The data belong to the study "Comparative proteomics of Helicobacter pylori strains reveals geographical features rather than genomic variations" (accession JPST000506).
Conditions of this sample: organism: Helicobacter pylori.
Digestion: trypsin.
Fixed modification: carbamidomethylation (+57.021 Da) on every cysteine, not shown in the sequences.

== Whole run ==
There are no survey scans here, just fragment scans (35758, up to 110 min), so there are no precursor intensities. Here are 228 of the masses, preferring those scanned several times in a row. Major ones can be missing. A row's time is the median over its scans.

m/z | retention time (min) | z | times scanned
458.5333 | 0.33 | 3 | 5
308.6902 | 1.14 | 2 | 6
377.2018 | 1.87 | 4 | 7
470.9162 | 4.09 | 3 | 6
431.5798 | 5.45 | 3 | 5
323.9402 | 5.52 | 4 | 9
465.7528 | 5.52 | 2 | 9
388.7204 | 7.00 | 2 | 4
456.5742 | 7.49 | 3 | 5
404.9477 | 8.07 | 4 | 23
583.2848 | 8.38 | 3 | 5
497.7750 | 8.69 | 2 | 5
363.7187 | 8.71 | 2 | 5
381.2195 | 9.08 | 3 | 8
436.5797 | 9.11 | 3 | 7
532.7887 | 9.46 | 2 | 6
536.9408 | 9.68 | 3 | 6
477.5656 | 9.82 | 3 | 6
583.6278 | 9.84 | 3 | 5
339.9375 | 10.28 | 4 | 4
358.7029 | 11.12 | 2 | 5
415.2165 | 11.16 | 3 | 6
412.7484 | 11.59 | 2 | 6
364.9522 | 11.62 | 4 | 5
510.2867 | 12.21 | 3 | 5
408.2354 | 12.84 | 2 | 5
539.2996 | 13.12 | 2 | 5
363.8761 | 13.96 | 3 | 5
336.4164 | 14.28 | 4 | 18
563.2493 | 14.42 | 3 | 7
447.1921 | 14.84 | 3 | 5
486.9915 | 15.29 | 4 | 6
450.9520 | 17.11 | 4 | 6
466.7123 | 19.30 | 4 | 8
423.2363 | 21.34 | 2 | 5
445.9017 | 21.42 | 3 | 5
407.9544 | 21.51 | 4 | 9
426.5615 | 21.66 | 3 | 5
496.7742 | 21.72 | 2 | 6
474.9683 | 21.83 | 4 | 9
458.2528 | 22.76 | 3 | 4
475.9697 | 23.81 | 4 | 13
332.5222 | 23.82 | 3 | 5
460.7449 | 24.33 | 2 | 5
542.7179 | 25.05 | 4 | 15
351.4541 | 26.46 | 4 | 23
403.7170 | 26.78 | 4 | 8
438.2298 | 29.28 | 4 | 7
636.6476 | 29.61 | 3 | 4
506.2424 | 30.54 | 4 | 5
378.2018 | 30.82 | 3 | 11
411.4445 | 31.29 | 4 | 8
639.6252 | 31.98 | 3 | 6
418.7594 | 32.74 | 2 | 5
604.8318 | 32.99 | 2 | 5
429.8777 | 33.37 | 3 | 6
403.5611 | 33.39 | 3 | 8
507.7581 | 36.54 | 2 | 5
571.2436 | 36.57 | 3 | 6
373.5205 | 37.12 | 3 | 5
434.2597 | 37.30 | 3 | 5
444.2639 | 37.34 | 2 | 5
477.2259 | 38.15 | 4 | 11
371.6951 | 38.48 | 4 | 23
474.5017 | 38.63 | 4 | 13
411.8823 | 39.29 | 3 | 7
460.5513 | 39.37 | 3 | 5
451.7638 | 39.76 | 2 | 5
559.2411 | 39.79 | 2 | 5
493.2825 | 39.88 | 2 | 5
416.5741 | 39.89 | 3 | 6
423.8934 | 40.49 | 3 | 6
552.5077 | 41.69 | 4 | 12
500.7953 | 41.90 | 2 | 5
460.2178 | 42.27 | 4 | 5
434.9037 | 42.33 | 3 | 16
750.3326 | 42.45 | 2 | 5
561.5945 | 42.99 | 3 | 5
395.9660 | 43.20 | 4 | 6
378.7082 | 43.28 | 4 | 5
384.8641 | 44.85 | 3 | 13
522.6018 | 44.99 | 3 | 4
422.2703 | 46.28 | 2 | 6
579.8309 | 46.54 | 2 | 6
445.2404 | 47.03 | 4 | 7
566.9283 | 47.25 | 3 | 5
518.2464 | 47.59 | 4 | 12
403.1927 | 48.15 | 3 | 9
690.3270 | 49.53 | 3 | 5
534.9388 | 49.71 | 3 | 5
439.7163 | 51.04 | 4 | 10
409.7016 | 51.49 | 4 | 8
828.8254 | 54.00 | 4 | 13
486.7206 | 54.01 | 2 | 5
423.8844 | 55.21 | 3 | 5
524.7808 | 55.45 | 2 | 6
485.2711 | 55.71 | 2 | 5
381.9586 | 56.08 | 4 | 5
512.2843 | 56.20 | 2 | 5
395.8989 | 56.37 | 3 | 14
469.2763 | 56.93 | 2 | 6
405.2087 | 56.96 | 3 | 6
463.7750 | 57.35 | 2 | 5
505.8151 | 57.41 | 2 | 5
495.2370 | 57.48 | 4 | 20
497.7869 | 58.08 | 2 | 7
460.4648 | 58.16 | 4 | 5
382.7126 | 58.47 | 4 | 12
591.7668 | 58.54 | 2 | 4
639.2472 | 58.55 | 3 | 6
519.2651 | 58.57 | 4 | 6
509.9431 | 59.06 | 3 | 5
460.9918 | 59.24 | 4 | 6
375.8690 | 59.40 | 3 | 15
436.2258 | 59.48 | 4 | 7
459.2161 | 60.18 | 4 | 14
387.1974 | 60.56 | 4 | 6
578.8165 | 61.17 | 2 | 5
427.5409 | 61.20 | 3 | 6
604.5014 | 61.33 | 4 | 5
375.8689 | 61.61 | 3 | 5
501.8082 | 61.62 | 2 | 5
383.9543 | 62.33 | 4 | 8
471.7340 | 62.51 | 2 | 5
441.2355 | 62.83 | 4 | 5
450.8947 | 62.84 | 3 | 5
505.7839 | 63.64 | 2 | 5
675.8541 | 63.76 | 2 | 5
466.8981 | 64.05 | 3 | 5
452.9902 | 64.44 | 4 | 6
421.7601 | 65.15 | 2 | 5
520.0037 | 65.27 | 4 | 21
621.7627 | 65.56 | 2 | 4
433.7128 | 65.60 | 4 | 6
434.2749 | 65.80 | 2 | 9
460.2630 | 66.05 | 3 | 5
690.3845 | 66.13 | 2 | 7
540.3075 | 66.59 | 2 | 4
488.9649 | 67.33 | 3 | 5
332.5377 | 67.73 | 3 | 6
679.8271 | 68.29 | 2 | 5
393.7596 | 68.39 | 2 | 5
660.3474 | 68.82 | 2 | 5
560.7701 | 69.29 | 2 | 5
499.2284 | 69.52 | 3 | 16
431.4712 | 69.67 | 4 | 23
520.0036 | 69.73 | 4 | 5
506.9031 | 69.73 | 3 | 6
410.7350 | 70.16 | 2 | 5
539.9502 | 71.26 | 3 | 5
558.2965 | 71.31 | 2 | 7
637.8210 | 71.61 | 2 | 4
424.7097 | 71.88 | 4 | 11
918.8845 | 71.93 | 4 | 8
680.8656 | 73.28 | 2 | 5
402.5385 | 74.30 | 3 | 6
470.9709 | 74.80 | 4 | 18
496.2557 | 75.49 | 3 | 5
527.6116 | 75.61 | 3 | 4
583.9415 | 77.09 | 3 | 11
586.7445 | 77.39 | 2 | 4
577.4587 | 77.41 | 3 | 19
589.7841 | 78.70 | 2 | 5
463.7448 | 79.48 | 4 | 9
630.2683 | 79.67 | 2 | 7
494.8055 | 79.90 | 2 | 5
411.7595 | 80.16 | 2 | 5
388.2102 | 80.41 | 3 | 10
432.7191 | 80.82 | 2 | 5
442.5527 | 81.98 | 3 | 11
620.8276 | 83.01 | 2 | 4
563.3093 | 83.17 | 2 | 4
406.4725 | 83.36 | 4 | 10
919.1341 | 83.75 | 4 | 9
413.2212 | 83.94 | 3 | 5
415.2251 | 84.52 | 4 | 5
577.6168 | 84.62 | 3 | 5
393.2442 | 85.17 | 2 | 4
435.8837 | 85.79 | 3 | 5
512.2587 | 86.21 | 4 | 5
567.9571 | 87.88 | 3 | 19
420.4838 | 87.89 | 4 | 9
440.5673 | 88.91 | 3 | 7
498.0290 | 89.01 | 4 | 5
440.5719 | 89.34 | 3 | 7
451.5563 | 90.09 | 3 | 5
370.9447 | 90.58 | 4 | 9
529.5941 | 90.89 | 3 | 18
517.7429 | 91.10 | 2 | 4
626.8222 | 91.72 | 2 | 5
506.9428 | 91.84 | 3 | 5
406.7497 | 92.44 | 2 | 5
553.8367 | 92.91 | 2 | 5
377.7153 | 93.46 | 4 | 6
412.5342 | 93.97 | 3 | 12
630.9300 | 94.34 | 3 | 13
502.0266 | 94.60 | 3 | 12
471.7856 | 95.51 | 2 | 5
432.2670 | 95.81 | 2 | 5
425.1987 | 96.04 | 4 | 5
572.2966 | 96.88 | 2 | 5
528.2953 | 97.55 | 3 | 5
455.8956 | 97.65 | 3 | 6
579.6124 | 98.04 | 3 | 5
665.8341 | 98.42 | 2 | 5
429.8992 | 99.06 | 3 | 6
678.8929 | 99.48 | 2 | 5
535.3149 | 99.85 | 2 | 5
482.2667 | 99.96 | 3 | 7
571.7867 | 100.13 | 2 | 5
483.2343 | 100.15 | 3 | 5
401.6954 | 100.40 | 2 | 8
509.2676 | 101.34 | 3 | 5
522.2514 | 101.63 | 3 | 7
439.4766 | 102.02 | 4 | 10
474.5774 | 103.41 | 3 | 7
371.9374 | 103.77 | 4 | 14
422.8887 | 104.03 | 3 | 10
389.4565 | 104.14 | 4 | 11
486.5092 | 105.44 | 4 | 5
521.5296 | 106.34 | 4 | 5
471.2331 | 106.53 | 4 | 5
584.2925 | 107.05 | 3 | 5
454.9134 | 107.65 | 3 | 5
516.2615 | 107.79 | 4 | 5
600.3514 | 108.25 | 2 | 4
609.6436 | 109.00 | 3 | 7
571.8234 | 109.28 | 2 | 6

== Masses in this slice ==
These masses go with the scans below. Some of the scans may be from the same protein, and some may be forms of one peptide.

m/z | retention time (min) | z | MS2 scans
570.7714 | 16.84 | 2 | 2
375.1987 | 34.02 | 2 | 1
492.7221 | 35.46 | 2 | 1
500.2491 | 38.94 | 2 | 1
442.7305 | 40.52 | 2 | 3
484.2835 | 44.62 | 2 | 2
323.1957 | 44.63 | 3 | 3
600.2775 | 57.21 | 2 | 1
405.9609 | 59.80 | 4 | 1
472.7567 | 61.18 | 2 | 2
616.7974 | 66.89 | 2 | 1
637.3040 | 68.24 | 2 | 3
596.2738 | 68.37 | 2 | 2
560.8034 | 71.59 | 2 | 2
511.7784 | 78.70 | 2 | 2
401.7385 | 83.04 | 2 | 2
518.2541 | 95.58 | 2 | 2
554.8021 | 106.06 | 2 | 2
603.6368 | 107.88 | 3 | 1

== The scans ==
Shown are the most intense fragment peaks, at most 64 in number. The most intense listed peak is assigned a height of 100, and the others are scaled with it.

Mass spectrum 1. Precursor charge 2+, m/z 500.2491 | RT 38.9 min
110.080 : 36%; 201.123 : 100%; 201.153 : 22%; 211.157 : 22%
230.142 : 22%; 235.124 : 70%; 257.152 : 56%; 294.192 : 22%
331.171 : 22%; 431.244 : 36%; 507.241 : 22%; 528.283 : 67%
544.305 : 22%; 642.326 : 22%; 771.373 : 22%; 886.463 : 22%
Putative peptide: DLENPHFK - 0.99
Protein: 6-carboxy-5,6,7,8-tetrahydropterin synthase (queD, Q9ZKR8)
Fragment ions:
m/z 431.244: y(3)
m/z 528.283: y(4)
m/z 642.326: y(5)
m/z 771.373: y(6)
m/z 201.123: a(2)

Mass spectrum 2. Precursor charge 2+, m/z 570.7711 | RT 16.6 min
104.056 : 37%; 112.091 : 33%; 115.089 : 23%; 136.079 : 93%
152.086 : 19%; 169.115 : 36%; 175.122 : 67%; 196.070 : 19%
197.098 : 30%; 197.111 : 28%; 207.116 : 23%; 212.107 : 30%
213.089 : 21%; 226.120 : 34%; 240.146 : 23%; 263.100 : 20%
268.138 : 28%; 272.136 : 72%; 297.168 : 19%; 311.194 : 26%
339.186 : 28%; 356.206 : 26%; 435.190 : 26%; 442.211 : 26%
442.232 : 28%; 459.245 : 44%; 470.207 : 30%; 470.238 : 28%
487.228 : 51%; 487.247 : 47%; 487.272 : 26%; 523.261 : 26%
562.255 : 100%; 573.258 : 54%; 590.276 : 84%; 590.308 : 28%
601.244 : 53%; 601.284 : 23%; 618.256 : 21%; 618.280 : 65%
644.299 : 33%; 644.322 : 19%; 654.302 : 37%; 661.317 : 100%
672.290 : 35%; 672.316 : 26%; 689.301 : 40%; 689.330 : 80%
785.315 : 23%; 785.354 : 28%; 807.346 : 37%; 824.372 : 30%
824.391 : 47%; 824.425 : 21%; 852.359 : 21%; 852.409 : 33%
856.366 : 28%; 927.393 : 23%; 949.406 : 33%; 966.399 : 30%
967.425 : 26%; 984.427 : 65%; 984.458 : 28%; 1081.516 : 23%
Putative peptide: RGAAMMAYNR - 0.99
Protein: Pyruvate ferredoxin oxidoreductase (porC, A0A0L0R1W8)
Fragment ions:
m/z 523.261: y(4)
m/z 654.302: y(5)
m/z 785.354: y(6)
m/z 856.366: y(7)
m/z 984.427: y(9)
m/z 356.206: b(4)
m/z 487.247: b(5)
m/z 618.280: b(6)
m/z 689.330: b(7)
m/z 272.136: y(2)-NH3
m/z 435.190: y(3)-NH3
m/z 967.425: y(9)-NH3
m/z 268.138: b(3)-NH3
m/z 672.290: b(7)-NH3
m/z 949.406: b(9)-NH3
m/z 562.255: prec-NH3^2

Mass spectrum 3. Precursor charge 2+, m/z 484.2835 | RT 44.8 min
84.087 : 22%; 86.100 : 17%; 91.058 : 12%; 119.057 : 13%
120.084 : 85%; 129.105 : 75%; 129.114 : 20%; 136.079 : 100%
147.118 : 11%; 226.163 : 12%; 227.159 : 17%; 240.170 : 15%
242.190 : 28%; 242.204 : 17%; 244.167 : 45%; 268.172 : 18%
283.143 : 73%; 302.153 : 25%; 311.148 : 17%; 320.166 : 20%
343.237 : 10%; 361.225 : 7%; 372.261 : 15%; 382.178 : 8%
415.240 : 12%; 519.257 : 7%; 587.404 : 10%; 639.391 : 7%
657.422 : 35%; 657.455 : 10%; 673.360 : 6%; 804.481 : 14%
Putative peptide: YFATLKPK - 0.95
Protein: a variant or close relative of KpsF/GutQ family sugar-phosphate isomerase (HG562_07070, A0AAE7PK64)
Fragment ions:
m/z 244.167: y(2)
m/z 372.261: y(3)
m/z 657.422: y(6)
m/z 382.178: b(3)
m/z 283.143: a(2)
m/z 343.237: internal TLK
m/z 136.079: Y immonium

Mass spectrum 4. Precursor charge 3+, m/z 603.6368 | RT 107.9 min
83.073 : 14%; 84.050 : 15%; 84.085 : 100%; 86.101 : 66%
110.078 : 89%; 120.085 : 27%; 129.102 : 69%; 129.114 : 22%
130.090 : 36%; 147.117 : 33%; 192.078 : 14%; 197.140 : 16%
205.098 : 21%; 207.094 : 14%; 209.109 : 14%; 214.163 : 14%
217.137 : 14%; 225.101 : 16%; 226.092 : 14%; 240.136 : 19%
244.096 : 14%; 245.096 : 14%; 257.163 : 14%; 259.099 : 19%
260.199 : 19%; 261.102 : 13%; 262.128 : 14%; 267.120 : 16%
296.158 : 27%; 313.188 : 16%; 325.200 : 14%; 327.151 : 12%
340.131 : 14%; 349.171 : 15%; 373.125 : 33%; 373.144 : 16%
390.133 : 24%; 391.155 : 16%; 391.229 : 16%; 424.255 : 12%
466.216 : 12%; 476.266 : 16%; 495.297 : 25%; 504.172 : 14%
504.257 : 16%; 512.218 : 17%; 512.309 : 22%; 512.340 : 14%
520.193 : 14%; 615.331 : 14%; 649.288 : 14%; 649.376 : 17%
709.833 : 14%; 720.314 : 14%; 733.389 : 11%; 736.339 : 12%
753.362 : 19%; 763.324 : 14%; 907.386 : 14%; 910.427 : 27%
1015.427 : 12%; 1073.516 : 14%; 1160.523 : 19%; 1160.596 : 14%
Putative peptide: KQIAAHSYFNEEMIK - 0.99
Protein: Oxygen-insensitive NADPH nitroreductase (rdxA, Q9ZKP7)
Fragment ions:
m/z 260.199: y(2)
m/z 910.427: y(7)
m/z 1073.516: y(8)
m/z 1160.523: y(9)
m/z 649.288: y(10)^2
m/z 257.163: b(2)
m/z 512.309: b(5)
m/z 649.376: b(6)
m/z 1160.596: b(10)
m/z 709.833: b(12)^2
m/z 129.102: y(1)-H2O
m/z 240.136: b(2)-NH3
m/z 424.255: b(4)-NH3
m/z 495.297: b(5)-NH3

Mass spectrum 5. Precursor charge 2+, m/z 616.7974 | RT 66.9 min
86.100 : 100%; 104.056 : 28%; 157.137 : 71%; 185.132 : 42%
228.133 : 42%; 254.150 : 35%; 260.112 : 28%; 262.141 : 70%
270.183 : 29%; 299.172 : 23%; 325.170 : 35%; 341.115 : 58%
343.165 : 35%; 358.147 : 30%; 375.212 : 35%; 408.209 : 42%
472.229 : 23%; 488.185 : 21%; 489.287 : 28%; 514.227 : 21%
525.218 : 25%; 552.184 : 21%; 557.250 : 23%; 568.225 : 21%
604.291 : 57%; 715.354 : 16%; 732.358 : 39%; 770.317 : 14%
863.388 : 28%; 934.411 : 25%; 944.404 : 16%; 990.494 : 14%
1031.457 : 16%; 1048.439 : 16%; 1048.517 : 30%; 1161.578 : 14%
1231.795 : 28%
Putative peptide: ALNAMQDNLDK - 0.95
Protein: Periplasmic protein (NCTC13094_01003, A0A377RS31)
Fragment ions:
m/z 262.141: y(2)
m/z 604.291: y(5)
m/z 732.358: y(6)
m/z 863.388: y(7)
m/z 1161.578: y(10)
m/z 185.132: b(2)
m/z 299.172: b(3)
m/z 1031.457: y(9)-NH3
m/z 157.137: a(2)
m/z 343.165: internal DNL

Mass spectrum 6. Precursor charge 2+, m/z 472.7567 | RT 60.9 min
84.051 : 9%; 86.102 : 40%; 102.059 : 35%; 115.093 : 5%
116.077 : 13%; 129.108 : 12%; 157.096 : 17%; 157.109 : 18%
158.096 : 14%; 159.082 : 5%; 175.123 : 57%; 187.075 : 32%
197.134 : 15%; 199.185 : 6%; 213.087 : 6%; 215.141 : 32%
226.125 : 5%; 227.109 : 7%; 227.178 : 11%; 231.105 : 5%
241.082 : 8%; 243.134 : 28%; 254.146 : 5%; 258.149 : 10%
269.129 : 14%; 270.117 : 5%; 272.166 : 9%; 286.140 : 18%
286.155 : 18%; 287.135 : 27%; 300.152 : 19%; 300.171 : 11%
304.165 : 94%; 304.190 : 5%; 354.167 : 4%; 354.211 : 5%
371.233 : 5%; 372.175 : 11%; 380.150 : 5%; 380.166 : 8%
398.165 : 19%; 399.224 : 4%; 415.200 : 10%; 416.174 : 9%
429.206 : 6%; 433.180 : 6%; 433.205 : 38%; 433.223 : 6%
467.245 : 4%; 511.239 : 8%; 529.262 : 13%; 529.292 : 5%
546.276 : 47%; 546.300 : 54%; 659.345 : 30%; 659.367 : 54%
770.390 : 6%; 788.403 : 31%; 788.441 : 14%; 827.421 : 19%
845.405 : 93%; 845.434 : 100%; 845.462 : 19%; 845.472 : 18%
Putative peptide: VGEILEER - 0.99
Protein: Oxygen-insensitive NADPH nitroreductase (rdxA, Q9ZKP7)
Fragment ions:
m/z 304.165: y(2)
m/z 433.205: y(3)
m/z 659.367: y(5)
m/z 788.403: y(6)
m/z 845.434: y(7)
m/z 157.096: b(2)
m/z 286.140: b(3)
m/z 399.224: b(4)
m/z 770.390: b(7)
m/z 157.109: y(1)-H2O
m/z 286.155: y(2)-H2O
m/z 287.135: y(2)-NH3
m/z 415.200: y(3)-H2O
m/z 416.174: y(3)-NH3
m/z 529.262: y(4)-NH3
m/z 827.421: y(7)-H2O
m/z 258.149: a(3)
m/z 300.152: internal GEI
m/z 354.167: internal LEE-H2O
m/z 372.175: internal LEE

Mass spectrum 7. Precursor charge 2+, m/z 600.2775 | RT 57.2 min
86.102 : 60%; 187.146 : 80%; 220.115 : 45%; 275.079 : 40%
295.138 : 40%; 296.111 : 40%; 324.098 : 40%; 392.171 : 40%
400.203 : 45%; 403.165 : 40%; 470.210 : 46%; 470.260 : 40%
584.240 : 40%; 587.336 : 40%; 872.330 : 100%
Putative peptide: TLLCQNCYK - 0.90
Protein: Replication restart protein PriA (priA, A0AB74KKF1)
Fragment ions:
m/z 470.210: y(3)
m/z 584.240: y(4)
m/z 872.330: y(6)
m/z 187.146: a(2)

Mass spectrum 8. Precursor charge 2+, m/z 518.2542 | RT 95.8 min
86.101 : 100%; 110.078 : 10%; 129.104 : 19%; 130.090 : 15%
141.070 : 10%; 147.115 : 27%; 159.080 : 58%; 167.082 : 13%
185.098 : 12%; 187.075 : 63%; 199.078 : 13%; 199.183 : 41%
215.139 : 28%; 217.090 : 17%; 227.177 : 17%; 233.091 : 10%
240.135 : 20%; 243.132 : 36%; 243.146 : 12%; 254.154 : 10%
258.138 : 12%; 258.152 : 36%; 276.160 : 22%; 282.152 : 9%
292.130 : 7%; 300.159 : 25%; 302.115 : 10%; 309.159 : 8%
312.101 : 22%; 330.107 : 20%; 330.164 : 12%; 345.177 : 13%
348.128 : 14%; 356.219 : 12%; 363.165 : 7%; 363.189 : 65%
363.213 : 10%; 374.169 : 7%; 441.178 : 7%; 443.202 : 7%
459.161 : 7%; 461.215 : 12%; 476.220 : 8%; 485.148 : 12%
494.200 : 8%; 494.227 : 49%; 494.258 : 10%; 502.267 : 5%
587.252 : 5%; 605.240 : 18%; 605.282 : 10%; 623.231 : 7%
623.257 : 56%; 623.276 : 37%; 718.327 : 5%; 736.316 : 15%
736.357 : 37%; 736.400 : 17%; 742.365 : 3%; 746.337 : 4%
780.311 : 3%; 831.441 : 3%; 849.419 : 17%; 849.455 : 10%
Putative peptide: DALIEMSEK - 0.99
Protein: KpsF/GutQ family sugar-phosphate isomerase (HG562_07070, A0AAE7PK64) (or a close relative)
Fragment ions:
m/z 147.115: y(1)
m/z 276.160: y(2)
m/z 363.189: y(3)
m/z 494.227: y(4)
m/z 623.276: y(5)
m/z 736.357: y(6)
m/z 849.455: y(7)
m/z 187.075: b(2)
m/z 300.159: b(3)
m/z 129.104: y(1)-H2O
m/z 130.090: y(1)-NH3
m/z 258.152: y(2)-H2O
m/z 345.177: y(3)-H2O
m/z 476.220: y(4)-H2O
m/z 831.441: y(7)-H2O
m/z 282.152: b(3)-H2O
m/z 742.365: b(7)-H2O
m/z 159.080: a(2)
m/z 348.128: internal EMS

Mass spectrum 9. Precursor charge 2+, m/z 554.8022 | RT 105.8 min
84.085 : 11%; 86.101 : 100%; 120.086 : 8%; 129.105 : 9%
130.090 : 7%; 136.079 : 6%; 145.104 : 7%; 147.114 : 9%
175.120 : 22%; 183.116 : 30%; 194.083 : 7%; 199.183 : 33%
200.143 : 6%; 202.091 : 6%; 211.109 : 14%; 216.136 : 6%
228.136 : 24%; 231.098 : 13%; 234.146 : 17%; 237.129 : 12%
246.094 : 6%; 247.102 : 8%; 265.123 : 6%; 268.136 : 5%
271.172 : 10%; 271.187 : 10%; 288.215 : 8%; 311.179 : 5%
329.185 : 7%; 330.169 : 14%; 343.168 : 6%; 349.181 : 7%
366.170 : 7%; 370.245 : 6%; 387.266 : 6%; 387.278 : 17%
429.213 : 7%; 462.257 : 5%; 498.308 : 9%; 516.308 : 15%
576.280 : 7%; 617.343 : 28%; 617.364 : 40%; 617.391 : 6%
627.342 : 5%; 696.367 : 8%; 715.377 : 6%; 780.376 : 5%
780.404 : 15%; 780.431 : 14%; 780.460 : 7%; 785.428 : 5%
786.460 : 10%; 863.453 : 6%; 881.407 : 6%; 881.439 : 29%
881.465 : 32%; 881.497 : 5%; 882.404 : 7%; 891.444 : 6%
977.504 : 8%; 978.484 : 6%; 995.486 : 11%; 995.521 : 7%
Putative peptide: LNTYTEVLR - 0.99
Protein: Uncharacterized MscS family protein HP_0415 (HP_0415, O25170) (or a close relative)
Fragment ions:
m/z 175.120: y(1)
m/z 387.266: y(3)
m/z 516.308: y(4)
m/z 617.364: y(5)
m/z 780.431: y(6)
m/z 881.465: y(7)
m/z 995.521: y(8)
m/z 228.136: b(2)
m/z 329.185: b(3)
m/z 271.172: y(2)-NH3
m/z 370.245: y(3)-NH3
m/z 498.308: y(4)-H2O
m/z 863.453: y(7)-H2O
m/z 977.504: y(8)-H2O
m/z 978.484: y(8)-NH3
m/z 211.109: b(2)-NH3
m/z 311.179: b(3)-H2O
m/z 576.280: b(5)-NH3
m/z 200.143: a(2)
m/z 330.169: internal TEV
m/z 366.170: internal TYT
m/z 136.079: Y immonium

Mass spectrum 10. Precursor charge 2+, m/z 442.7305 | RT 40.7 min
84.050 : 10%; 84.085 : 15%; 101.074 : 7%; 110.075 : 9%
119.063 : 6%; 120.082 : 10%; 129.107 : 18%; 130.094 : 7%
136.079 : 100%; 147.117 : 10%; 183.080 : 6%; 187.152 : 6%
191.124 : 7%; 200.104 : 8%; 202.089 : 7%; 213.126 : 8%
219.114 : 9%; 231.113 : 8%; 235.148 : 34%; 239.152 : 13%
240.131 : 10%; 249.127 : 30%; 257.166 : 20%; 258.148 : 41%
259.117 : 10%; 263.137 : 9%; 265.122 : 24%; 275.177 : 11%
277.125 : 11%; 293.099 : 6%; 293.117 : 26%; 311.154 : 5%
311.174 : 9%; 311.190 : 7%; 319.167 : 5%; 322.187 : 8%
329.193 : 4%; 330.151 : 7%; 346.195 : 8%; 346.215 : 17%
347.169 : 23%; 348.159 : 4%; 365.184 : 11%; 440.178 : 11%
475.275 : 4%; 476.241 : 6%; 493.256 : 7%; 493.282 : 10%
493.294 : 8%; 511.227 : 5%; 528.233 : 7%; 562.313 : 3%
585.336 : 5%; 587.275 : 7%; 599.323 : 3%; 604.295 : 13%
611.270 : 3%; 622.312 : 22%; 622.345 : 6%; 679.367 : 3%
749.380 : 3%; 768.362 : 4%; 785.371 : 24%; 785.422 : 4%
Putative peptide: VYEFAQK - 0.98
Protein: Translation initiation factor IF-2 (infB, P55972)
Fragment ions:
m/z 275.177: y(2)
m/z 346.215: y(3)
m/z 493.282: y(4)
m/z 622.312: y(5)
m/z 785.371: y(6)
m/z 263.137: b(2)
m/z 258.148: y(2)-NH3
m/z 476.241: y(4)-NH3
m/z 768.362: y(6)-NH3
m/z 235.148: a(2)
m/z 120.082: F immonium

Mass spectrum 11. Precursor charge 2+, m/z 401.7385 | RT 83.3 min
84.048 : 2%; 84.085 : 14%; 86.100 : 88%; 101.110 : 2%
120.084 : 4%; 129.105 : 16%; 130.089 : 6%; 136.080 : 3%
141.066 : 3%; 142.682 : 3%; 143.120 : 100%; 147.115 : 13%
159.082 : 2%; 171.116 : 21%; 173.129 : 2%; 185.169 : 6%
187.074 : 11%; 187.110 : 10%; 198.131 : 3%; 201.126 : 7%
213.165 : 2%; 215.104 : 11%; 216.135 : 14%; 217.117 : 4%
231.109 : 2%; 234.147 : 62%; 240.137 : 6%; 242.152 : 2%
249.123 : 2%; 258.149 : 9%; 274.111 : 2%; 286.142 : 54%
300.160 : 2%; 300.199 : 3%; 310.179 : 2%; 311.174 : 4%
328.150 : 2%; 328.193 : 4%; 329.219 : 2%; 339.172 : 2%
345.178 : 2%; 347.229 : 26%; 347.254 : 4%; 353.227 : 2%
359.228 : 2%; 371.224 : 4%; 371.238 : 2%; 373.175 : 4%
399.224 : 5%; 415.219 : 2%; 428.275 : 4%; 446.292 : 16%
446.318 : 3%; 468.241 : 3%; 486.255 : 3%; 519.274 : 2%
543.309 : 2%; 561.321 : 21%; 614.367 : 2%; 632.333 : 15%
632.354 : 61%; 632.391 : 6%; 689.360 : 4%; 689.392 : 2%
Putative peptide: GLADVISK - 0.99
Protein: Pyruvate ferredoxin oxidoreductase (porC, A0A0L0R1W8)
Fragment ions:
m/z 147.115: y(1)
m/z 234.147: y(2)
m/z 347.229: y(3)
m/z 446.292: y(4)
m/z 561.321: y(5)
m/z 632.354: y(6)
m/z 171.116: b(2)
m/z 242.152: b(3)
m/z 216.135: y(2)-H2O
m/z 217.117: y(2)-NH3
m/z 329.219: y(3)-H2O
m/z 543.309: y(5)-H2O
m/z 339.172: b(4)-H2O
m/z 143.120: a(2)
m/z 173.129: internal IS-CO
m/z 187.074: internal AD
m/z 187.110: internal DV-CO
m/z 201.126: internal IS
m/z 215.104: internal DV
m/z 286.142: internal ADV
m/z 399.224: internal LADV
m/z 415.219: internal DVIS

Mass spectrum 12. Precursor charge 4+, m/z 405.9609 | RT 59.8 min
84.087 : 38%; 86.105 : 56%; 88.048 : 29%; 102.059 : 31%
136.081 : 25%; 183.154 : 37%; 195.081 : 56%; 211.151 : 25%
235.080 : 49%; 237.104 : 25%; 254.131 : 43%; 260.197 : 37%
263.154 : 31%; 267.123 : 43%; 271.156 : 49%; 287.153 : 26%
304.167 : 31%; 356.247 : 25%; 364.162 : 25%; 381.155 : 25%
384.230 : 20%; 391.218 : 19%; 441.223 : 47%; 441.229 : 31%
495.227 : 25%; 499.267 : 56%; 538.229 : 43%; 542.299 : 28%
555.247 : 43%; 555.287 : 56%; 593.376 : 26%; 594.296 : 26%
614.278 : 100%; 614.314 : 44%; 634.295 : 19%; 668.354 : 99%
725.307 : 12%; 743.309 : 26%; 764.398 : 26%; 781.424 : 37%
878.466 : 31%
Putative peptide: NRIDDEPILNHER - 0.98
Protein: Pyruvate ferredoxin oxidoreductase (porC, A0A0L0R1W8)
Fragment ions:
m/z 304.167: y(2)
m/z 441.223: y(3)
m/z 668.354: y(5)
m/z 781.424: y(6)
m/z 391.218: y(6)^2
m/z 271.156: b(2)
m/z 136.081: b(2)^2
m/z 384.230: b(3)
m/z 499.267: b(4)
m/z 614.278: b(5)
m/z 538.229: y(4)-NH3
m/z 764.398: y(6)-NH3
m/z 254.131: b(2)-NH3
m/z 725.307: b(6)-H2O
m/z 356.247: a(3)
m/z 381.155: internal NHE

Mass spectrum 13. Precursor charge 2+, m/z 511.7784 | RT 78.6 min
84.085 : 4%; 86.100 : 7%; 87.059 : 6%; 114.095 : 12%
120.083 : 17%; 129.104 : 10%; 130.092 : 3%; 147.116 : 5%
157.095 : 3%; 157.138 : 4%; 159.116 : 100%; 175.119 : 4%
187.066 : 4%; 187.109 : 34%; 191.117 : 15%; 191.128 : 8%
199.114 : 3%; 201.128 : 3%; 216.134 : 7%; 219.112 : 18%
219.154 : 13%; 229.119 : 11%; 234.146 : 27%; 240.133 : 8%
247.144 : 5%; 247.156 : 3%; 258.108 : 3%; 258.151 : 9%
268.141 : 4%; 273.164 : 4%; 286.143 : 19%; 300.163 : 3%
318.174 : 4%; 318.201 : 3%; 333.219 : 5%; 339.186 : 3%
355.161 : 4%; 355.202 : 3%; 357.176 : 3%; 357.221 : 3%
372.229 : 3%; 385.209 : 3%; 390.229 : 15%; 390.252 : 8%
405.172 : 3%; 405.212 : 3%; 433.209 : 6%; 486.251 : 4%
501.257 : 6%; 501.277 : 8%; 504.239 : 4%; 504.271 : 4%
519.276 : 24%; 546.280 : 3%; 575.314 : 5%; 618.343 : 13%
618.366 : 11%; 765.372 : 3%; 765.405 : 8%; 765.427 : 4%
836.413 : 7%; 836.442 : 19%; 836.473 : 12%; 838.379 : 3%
Putative peptide: SVAFVEGVSK - 0.99
Protein: Uncharacterized protein (C2842_00795, A0AAC8SAH8)
Fragment ions:
m/z 147.116: y(1)
m/z 234.146: y(2)
m/z 333.219: y(3)
m/z 390.229: y(4)
m/z 519.276: y(5)
m/z 618.343: y(6)
m/z 765.405: y(7)
m/z 836.442: y(8)
m/z 187.109: b(2)
m/z 405.212: b(4)
m/z 216.134: y(2)-H2O
m/z 372.229: y(4)-H2O
m/z 501.257: y(5)-H2O
m/z 240.133: b(3)-H2O
m/z 385.209: internal VEGV
m/z 433.209: internal FVEG
m/z 120.083: F immonium

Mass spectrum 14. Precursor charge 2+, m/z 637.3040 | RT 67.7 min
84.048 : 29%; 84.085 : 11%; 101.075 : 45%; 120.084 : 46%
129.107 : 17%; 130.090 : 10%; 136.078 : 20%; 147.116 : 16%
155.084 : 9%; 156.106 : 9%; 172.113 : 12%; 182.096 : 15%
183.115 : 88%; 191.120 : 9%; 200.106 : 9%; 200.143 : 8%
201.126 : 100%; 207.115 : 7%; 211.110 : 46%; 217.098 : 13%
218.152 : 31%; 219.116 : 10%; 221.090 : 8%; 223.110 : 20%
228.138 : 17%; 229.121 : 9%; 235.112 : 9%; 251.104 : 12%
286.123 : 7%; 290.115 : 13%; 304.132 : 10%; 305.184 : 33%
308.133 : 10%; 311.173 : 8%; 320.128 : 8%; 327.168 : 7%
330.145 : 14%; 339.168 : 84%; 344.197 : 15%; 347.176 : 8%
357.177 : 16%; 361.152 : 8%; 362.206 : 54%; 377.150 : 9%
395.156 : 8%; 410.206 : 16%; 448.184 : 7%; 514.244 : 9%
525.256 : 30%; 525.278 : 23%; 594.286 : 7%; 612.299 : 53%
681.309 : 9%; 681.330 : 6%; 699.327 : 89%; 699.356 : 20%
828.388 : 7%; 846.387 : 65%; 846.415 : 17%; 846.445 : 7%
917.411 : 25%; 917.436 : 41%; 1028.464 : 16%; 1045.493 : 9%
Putative peptide: EVQAFSSYGSAK - 0.99
Protein: Pyruvate ferredoxin oxidoreductase (porC, A0A0L0R1W8)
Fragment ions:
m/z 218.152: y(2)
m/z 305.184: y(3)
m/z 362.206: y(4)
m/z 525.256: y(5)
m/z 612.299: y(6)
m/z 699.327: y(7)
m/z 846.387: y(8)
m/z 917.436: y(9)
m/z 1045.493: y(10)
m/z 229.121: b(2)
m/z 357.177: b(3)
m/z 344.197: y(4)-H2O
m/z 594.286: y(6)-H2O
m/z 681.330: y(7)-H2O
m/z 828.388: y(8)-H2O
m/z 1028.464: y(10)-NH3
m/z 514.244: y(10)-H2O^2
m/z 211.110: b(2)-H2O
m/z 339.168: b(3)-H2O
m/z 410.206: b(4)-H2O
m/z 201.126: a(2)
m/z 221.090: internal YG
m/z 251.104: internal SY
m/z 395.156: internal SSYG
m/z 136.078: Y immonium

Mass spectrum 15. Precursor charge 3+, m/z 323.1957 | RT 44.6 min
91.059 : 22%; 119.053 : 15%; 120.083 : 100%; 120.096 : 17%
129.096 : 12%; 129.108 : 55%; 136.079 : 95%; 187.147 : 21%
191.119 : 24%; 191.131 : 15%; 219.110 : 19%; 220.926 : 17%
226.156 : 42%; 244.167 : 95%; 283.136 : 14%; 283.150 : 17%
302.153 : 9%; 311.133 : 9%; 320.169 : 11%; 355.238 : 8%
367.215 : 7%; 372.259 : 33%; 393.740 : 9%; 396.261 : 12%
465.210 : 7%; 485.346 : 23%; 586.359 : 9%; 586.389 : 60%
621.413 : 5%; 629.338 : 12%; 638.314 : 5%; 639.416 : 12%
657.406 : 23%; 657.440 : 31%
Putative peptide: YFATLKPK - 0.99
Protein: a variant or close relative of KpsF/GutQ family sugar-phosphate isomerase (HG562_07070, A0AAE7PK64)
Fragment ions:
m/z 244.167: y(2)
m/z 372.259: y(3)
m/z 485.346: y(4)
m/z 586.389: y(5)
m/z 657.440: y(6)
m/z 311.133: b(2)
m/z 226.156: y(2)-H2O
m/z 355.238: y(3)-NH3
m/z 639.416: y(6)-H2O
m/z 393.740: y(7)-H2O^2
m/z 465.210: b(4)-H2O
m/z 120.083: F immonium

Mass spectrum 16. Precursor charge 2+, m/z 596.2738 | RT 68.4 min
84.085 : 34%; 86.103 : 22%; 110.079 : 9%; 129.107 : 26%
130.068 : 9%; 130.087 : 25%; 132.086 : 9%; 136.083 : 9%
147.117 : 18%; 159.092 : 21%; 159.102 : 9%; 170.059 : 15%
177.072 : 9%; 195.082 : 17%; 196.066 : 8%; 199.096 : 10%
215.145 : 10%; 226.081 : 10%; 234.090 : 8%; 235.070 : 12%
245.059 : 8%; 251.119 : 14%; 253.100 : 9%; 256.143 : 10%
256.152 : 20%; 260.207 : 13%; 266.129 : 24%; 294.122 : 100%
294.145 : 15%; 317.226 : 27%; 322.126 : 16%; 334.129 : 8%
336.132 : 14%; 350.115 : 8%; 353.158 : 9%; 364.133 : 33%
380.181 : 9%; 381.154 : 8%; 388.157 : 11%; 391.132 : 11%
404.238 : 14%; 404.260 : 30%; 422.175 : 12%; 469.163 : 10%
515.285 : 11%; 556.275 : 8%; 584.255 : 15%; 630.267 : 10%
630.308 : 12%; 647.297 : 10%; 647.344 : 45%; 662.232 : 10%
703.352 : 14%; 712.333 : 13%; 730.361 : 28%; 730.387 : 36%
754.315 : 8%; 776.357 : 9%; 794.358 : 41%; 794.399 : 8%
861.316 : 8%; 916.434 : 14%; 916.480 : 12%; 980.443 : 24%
Putative peptide: NPWM(+15.99)NESGIK - 0.90
Protein: Translation initiation factor IF-2 (infB, P55972)
Fragment ions:
m/z 647.344: y(6)
m/z 794.358: y(7)
m/z 980.443: y(8)
m/z 130.087: y(1)-NH3
m/z 515.285: y(5)-H2O
m/z 630.308: y(6)-NH3
m/z 776.357: y(7)-H2O
m/z 381.154: b(3)-NH3
m/z 159.092: W immonium

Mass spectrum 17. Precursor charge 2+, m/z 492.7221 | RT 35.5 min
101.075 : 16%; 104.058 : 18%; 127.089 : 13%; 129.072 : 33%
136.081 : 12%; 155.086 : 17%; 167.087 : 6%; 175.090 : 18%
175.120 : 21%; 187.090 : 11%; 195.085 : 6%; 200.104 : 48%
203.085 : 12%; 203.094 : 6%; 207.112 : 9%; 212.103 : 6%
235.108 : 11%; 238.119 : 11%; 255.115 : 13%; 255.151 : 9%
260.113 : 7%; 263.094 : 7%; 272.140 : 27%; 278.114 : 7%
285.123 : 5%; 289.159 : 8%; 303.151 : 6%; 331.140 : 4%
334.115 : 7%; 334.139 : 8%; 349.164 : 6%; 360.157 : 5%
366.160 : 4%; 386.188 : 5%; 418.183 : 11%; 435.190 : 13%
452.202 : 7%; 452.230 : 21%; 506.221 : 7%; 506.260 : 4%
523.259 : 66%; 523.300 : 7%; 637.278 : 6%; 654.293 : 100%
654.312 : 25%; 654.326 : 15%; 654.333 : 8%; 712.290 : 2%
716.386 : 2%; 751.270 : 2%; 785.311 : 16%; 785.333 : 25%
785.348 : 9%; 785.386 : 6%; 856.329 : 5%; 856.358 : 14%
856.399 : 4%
Compared with scan 2, this peptide measures about 156.10 Da lighter. Recurring here: that scan's y(4), y(5) and y(6). Moved by the same mass: that scan's b(4) to 200.104 (b(3) here), b(5) to 331.140 (b(4) here).
Putative peptide: GAAMMAYNR - 0.99
Protein: Pyruvate ferredoxin oxidoreductase (porC, A0A0L0R1W8)
Fragment ions:
m/z 175.120: y(1)
m/z 289.159: y(2)
m/z 452.230: y(3)
m/z 523.259: y(4)
m/z 654.312: y(5)
m/z 785.348: y(6)
m/z 200.104: b(3)
m/z 331.140: b(4)
m/z 272.140: y(2)-NH3
m/z 637.278: y(5)-NH3
m/z 303.151: a(4)

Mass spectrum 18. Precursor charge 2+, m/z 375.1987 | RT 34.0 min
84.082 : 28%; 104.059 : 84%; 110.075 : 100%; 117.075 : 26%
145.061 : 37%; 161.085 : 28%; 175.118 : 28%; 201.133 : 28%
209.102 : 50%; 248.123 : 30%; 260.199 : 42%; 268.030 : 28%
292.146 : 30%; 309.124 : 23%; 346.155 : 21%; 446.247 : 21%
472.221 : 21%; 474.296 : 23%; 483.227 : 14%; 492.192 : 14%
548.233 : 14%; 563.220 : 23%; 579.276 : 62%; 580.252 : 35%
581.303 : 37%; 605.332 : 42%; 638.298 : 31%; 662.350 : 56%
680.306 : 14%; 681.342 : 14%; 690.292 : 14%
Putative peptide: SGMVDLK - 0.95
Protein: Translation initiation factor IF-2 (infB, P55972)
Fragment ions:
m/z 260.199: y(2)
m/z 474.296: y(4)
m/z 605.332: y(5)
m/z 662.350: y(6)
m/z 145.061: b(2)
m/z 84.082: K-NH3 immonium

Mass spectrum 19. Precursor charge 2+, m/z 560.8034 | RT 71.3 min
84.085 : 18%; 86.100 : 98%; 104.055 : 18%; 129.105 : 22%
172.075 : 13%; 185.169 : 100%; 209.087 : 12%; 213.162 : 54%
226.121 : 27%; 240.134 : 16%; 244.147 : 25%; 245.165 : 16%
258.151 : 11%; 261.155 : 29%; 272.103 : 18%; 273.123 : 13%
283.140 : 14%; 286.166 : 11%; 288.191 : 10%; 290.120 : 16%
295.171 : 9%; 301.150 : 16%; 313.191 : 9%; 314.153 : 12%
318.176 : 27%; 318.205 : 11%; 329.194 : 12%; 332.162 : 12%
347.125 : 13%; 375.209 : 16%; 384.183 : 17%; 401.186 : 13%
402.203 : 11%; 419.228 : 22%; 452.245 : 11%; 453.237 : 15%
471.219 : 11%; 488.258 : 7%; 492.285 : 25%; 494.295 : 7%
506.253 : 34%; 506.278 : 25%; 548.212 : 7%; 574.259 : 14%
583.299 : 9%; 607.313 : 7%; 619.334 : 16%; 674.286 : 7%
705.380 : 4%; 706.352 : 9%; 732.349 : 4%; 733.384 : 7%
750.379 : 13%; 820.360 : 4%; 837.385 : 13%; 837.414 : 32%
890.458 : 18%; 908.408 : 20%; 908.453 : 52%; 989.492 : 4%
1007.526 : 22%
Putative peptide: IVASMLSTGNK - 0.99
Protein: KpsF/GutQ family sugar-phosphate isomerase (HG562_07070, A0AAE7PK64)
Fragment ions:
m/z 261.155: y(2)
m/z 318.176: y(3)
m/z 419.228: y(4)
m/z 506.253: y(5)
m/z 619.334: y(6)
m/z 750.379: y(7)
m/z 837.414: y(8)
m/z 908.453: y(9)
m/z 1007.526: y(10)
m/z 213.162: b(2)
m/z 301.150: y(3)-NH3
m/z 402.203: y(4)-NH3
m/z 989.492: y(10)-H2O
m/z 314.153: internal SML-H2O
m/z 332.162: internal SML
m/z 104.055: M immonium

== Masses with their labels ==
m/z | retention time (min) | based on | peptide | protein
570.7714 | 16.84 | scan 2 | RGAAMMAYNR | porC
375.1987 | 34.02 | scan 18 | SGMVDLK | infB
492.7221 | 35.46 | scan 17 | GAAMMAYNR | porC
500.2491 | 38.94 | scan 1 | DLENPHFK | queD
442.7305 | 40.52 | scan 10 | VYEFAQK | infB
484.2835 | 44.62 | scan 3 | YFATLKPK | a variant or close relative of KpsF/GutQ family sugar-phosphate isomerase (A0AAE7PK64)
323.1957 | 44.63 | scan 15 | YFATLKPK | a variant or close relative of KpsF/GutQ family sugar-phosphate isomerase (A0AAE7PK64)
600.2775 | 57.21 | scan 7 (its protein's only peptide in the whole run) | TLLCQNCYK | priA (rests on one peptide)
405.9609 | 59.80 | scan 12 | NRIDDEPILNHER | porC
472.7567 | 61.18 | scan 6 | VGEILEER | rdxA
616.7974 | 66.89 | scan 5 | ALNAMQDNLDK | Periplasmic protein (A0A377RS31)
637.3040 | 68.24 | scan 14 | EVQAFSSYGSAK | porC
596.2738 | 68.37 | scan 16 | NPWM(+15.99)NESGIK | infB
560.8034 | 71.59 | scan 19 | IVASMLSTGNK | KpsF/GutQ family sugar-phosphate isomerase (A0AAE7PK64)
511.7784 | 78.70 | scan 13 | SVAFVEGVSK | Uncharacterized protein (A0AAC8SAH8)
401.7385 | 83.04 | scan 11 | GLADVISK | porC
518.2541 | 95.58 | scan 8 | DALIEMSEK | KpsF/GutQ family sugar-phosphate isomerase (A0AAE7PK64) (or a close relative)
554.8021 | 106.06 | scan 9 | LNTYTEVLR | HP_0415 (or a close relative)
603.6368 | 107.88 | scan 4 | KQIAAHSYFNEEMIK | rdxA

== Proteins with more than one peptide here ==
- Scans 2, 11, 12, 14 and 17: 5 peptides of Pyruvate ferredoxin oxidoreductase (porC, A0A0L0R1W8). These scans cover residues 20-27 and 31-63 of its 186 residues.
- Scans 3, 8, 15 and 19: 3 peptides of KpsF/GutQ family sugar-phosphate isomerase (HG562_07070, A0AAE7PK64) or of its close relatives.
- Scans 4 and 6: 2 peptides of Oxygen-insensitive NADPH nitroreductase (rdxA, Q9ZKP7). These scans cover residues 64-78 and 169-176 of its 210 residues.
- Scans 10, 16 and 18: 3 peptides of Translation initiation factor IF-2 (infB, P55972). These scans cover residues 2-8, 336-345 and 375-381 of its 944 residues.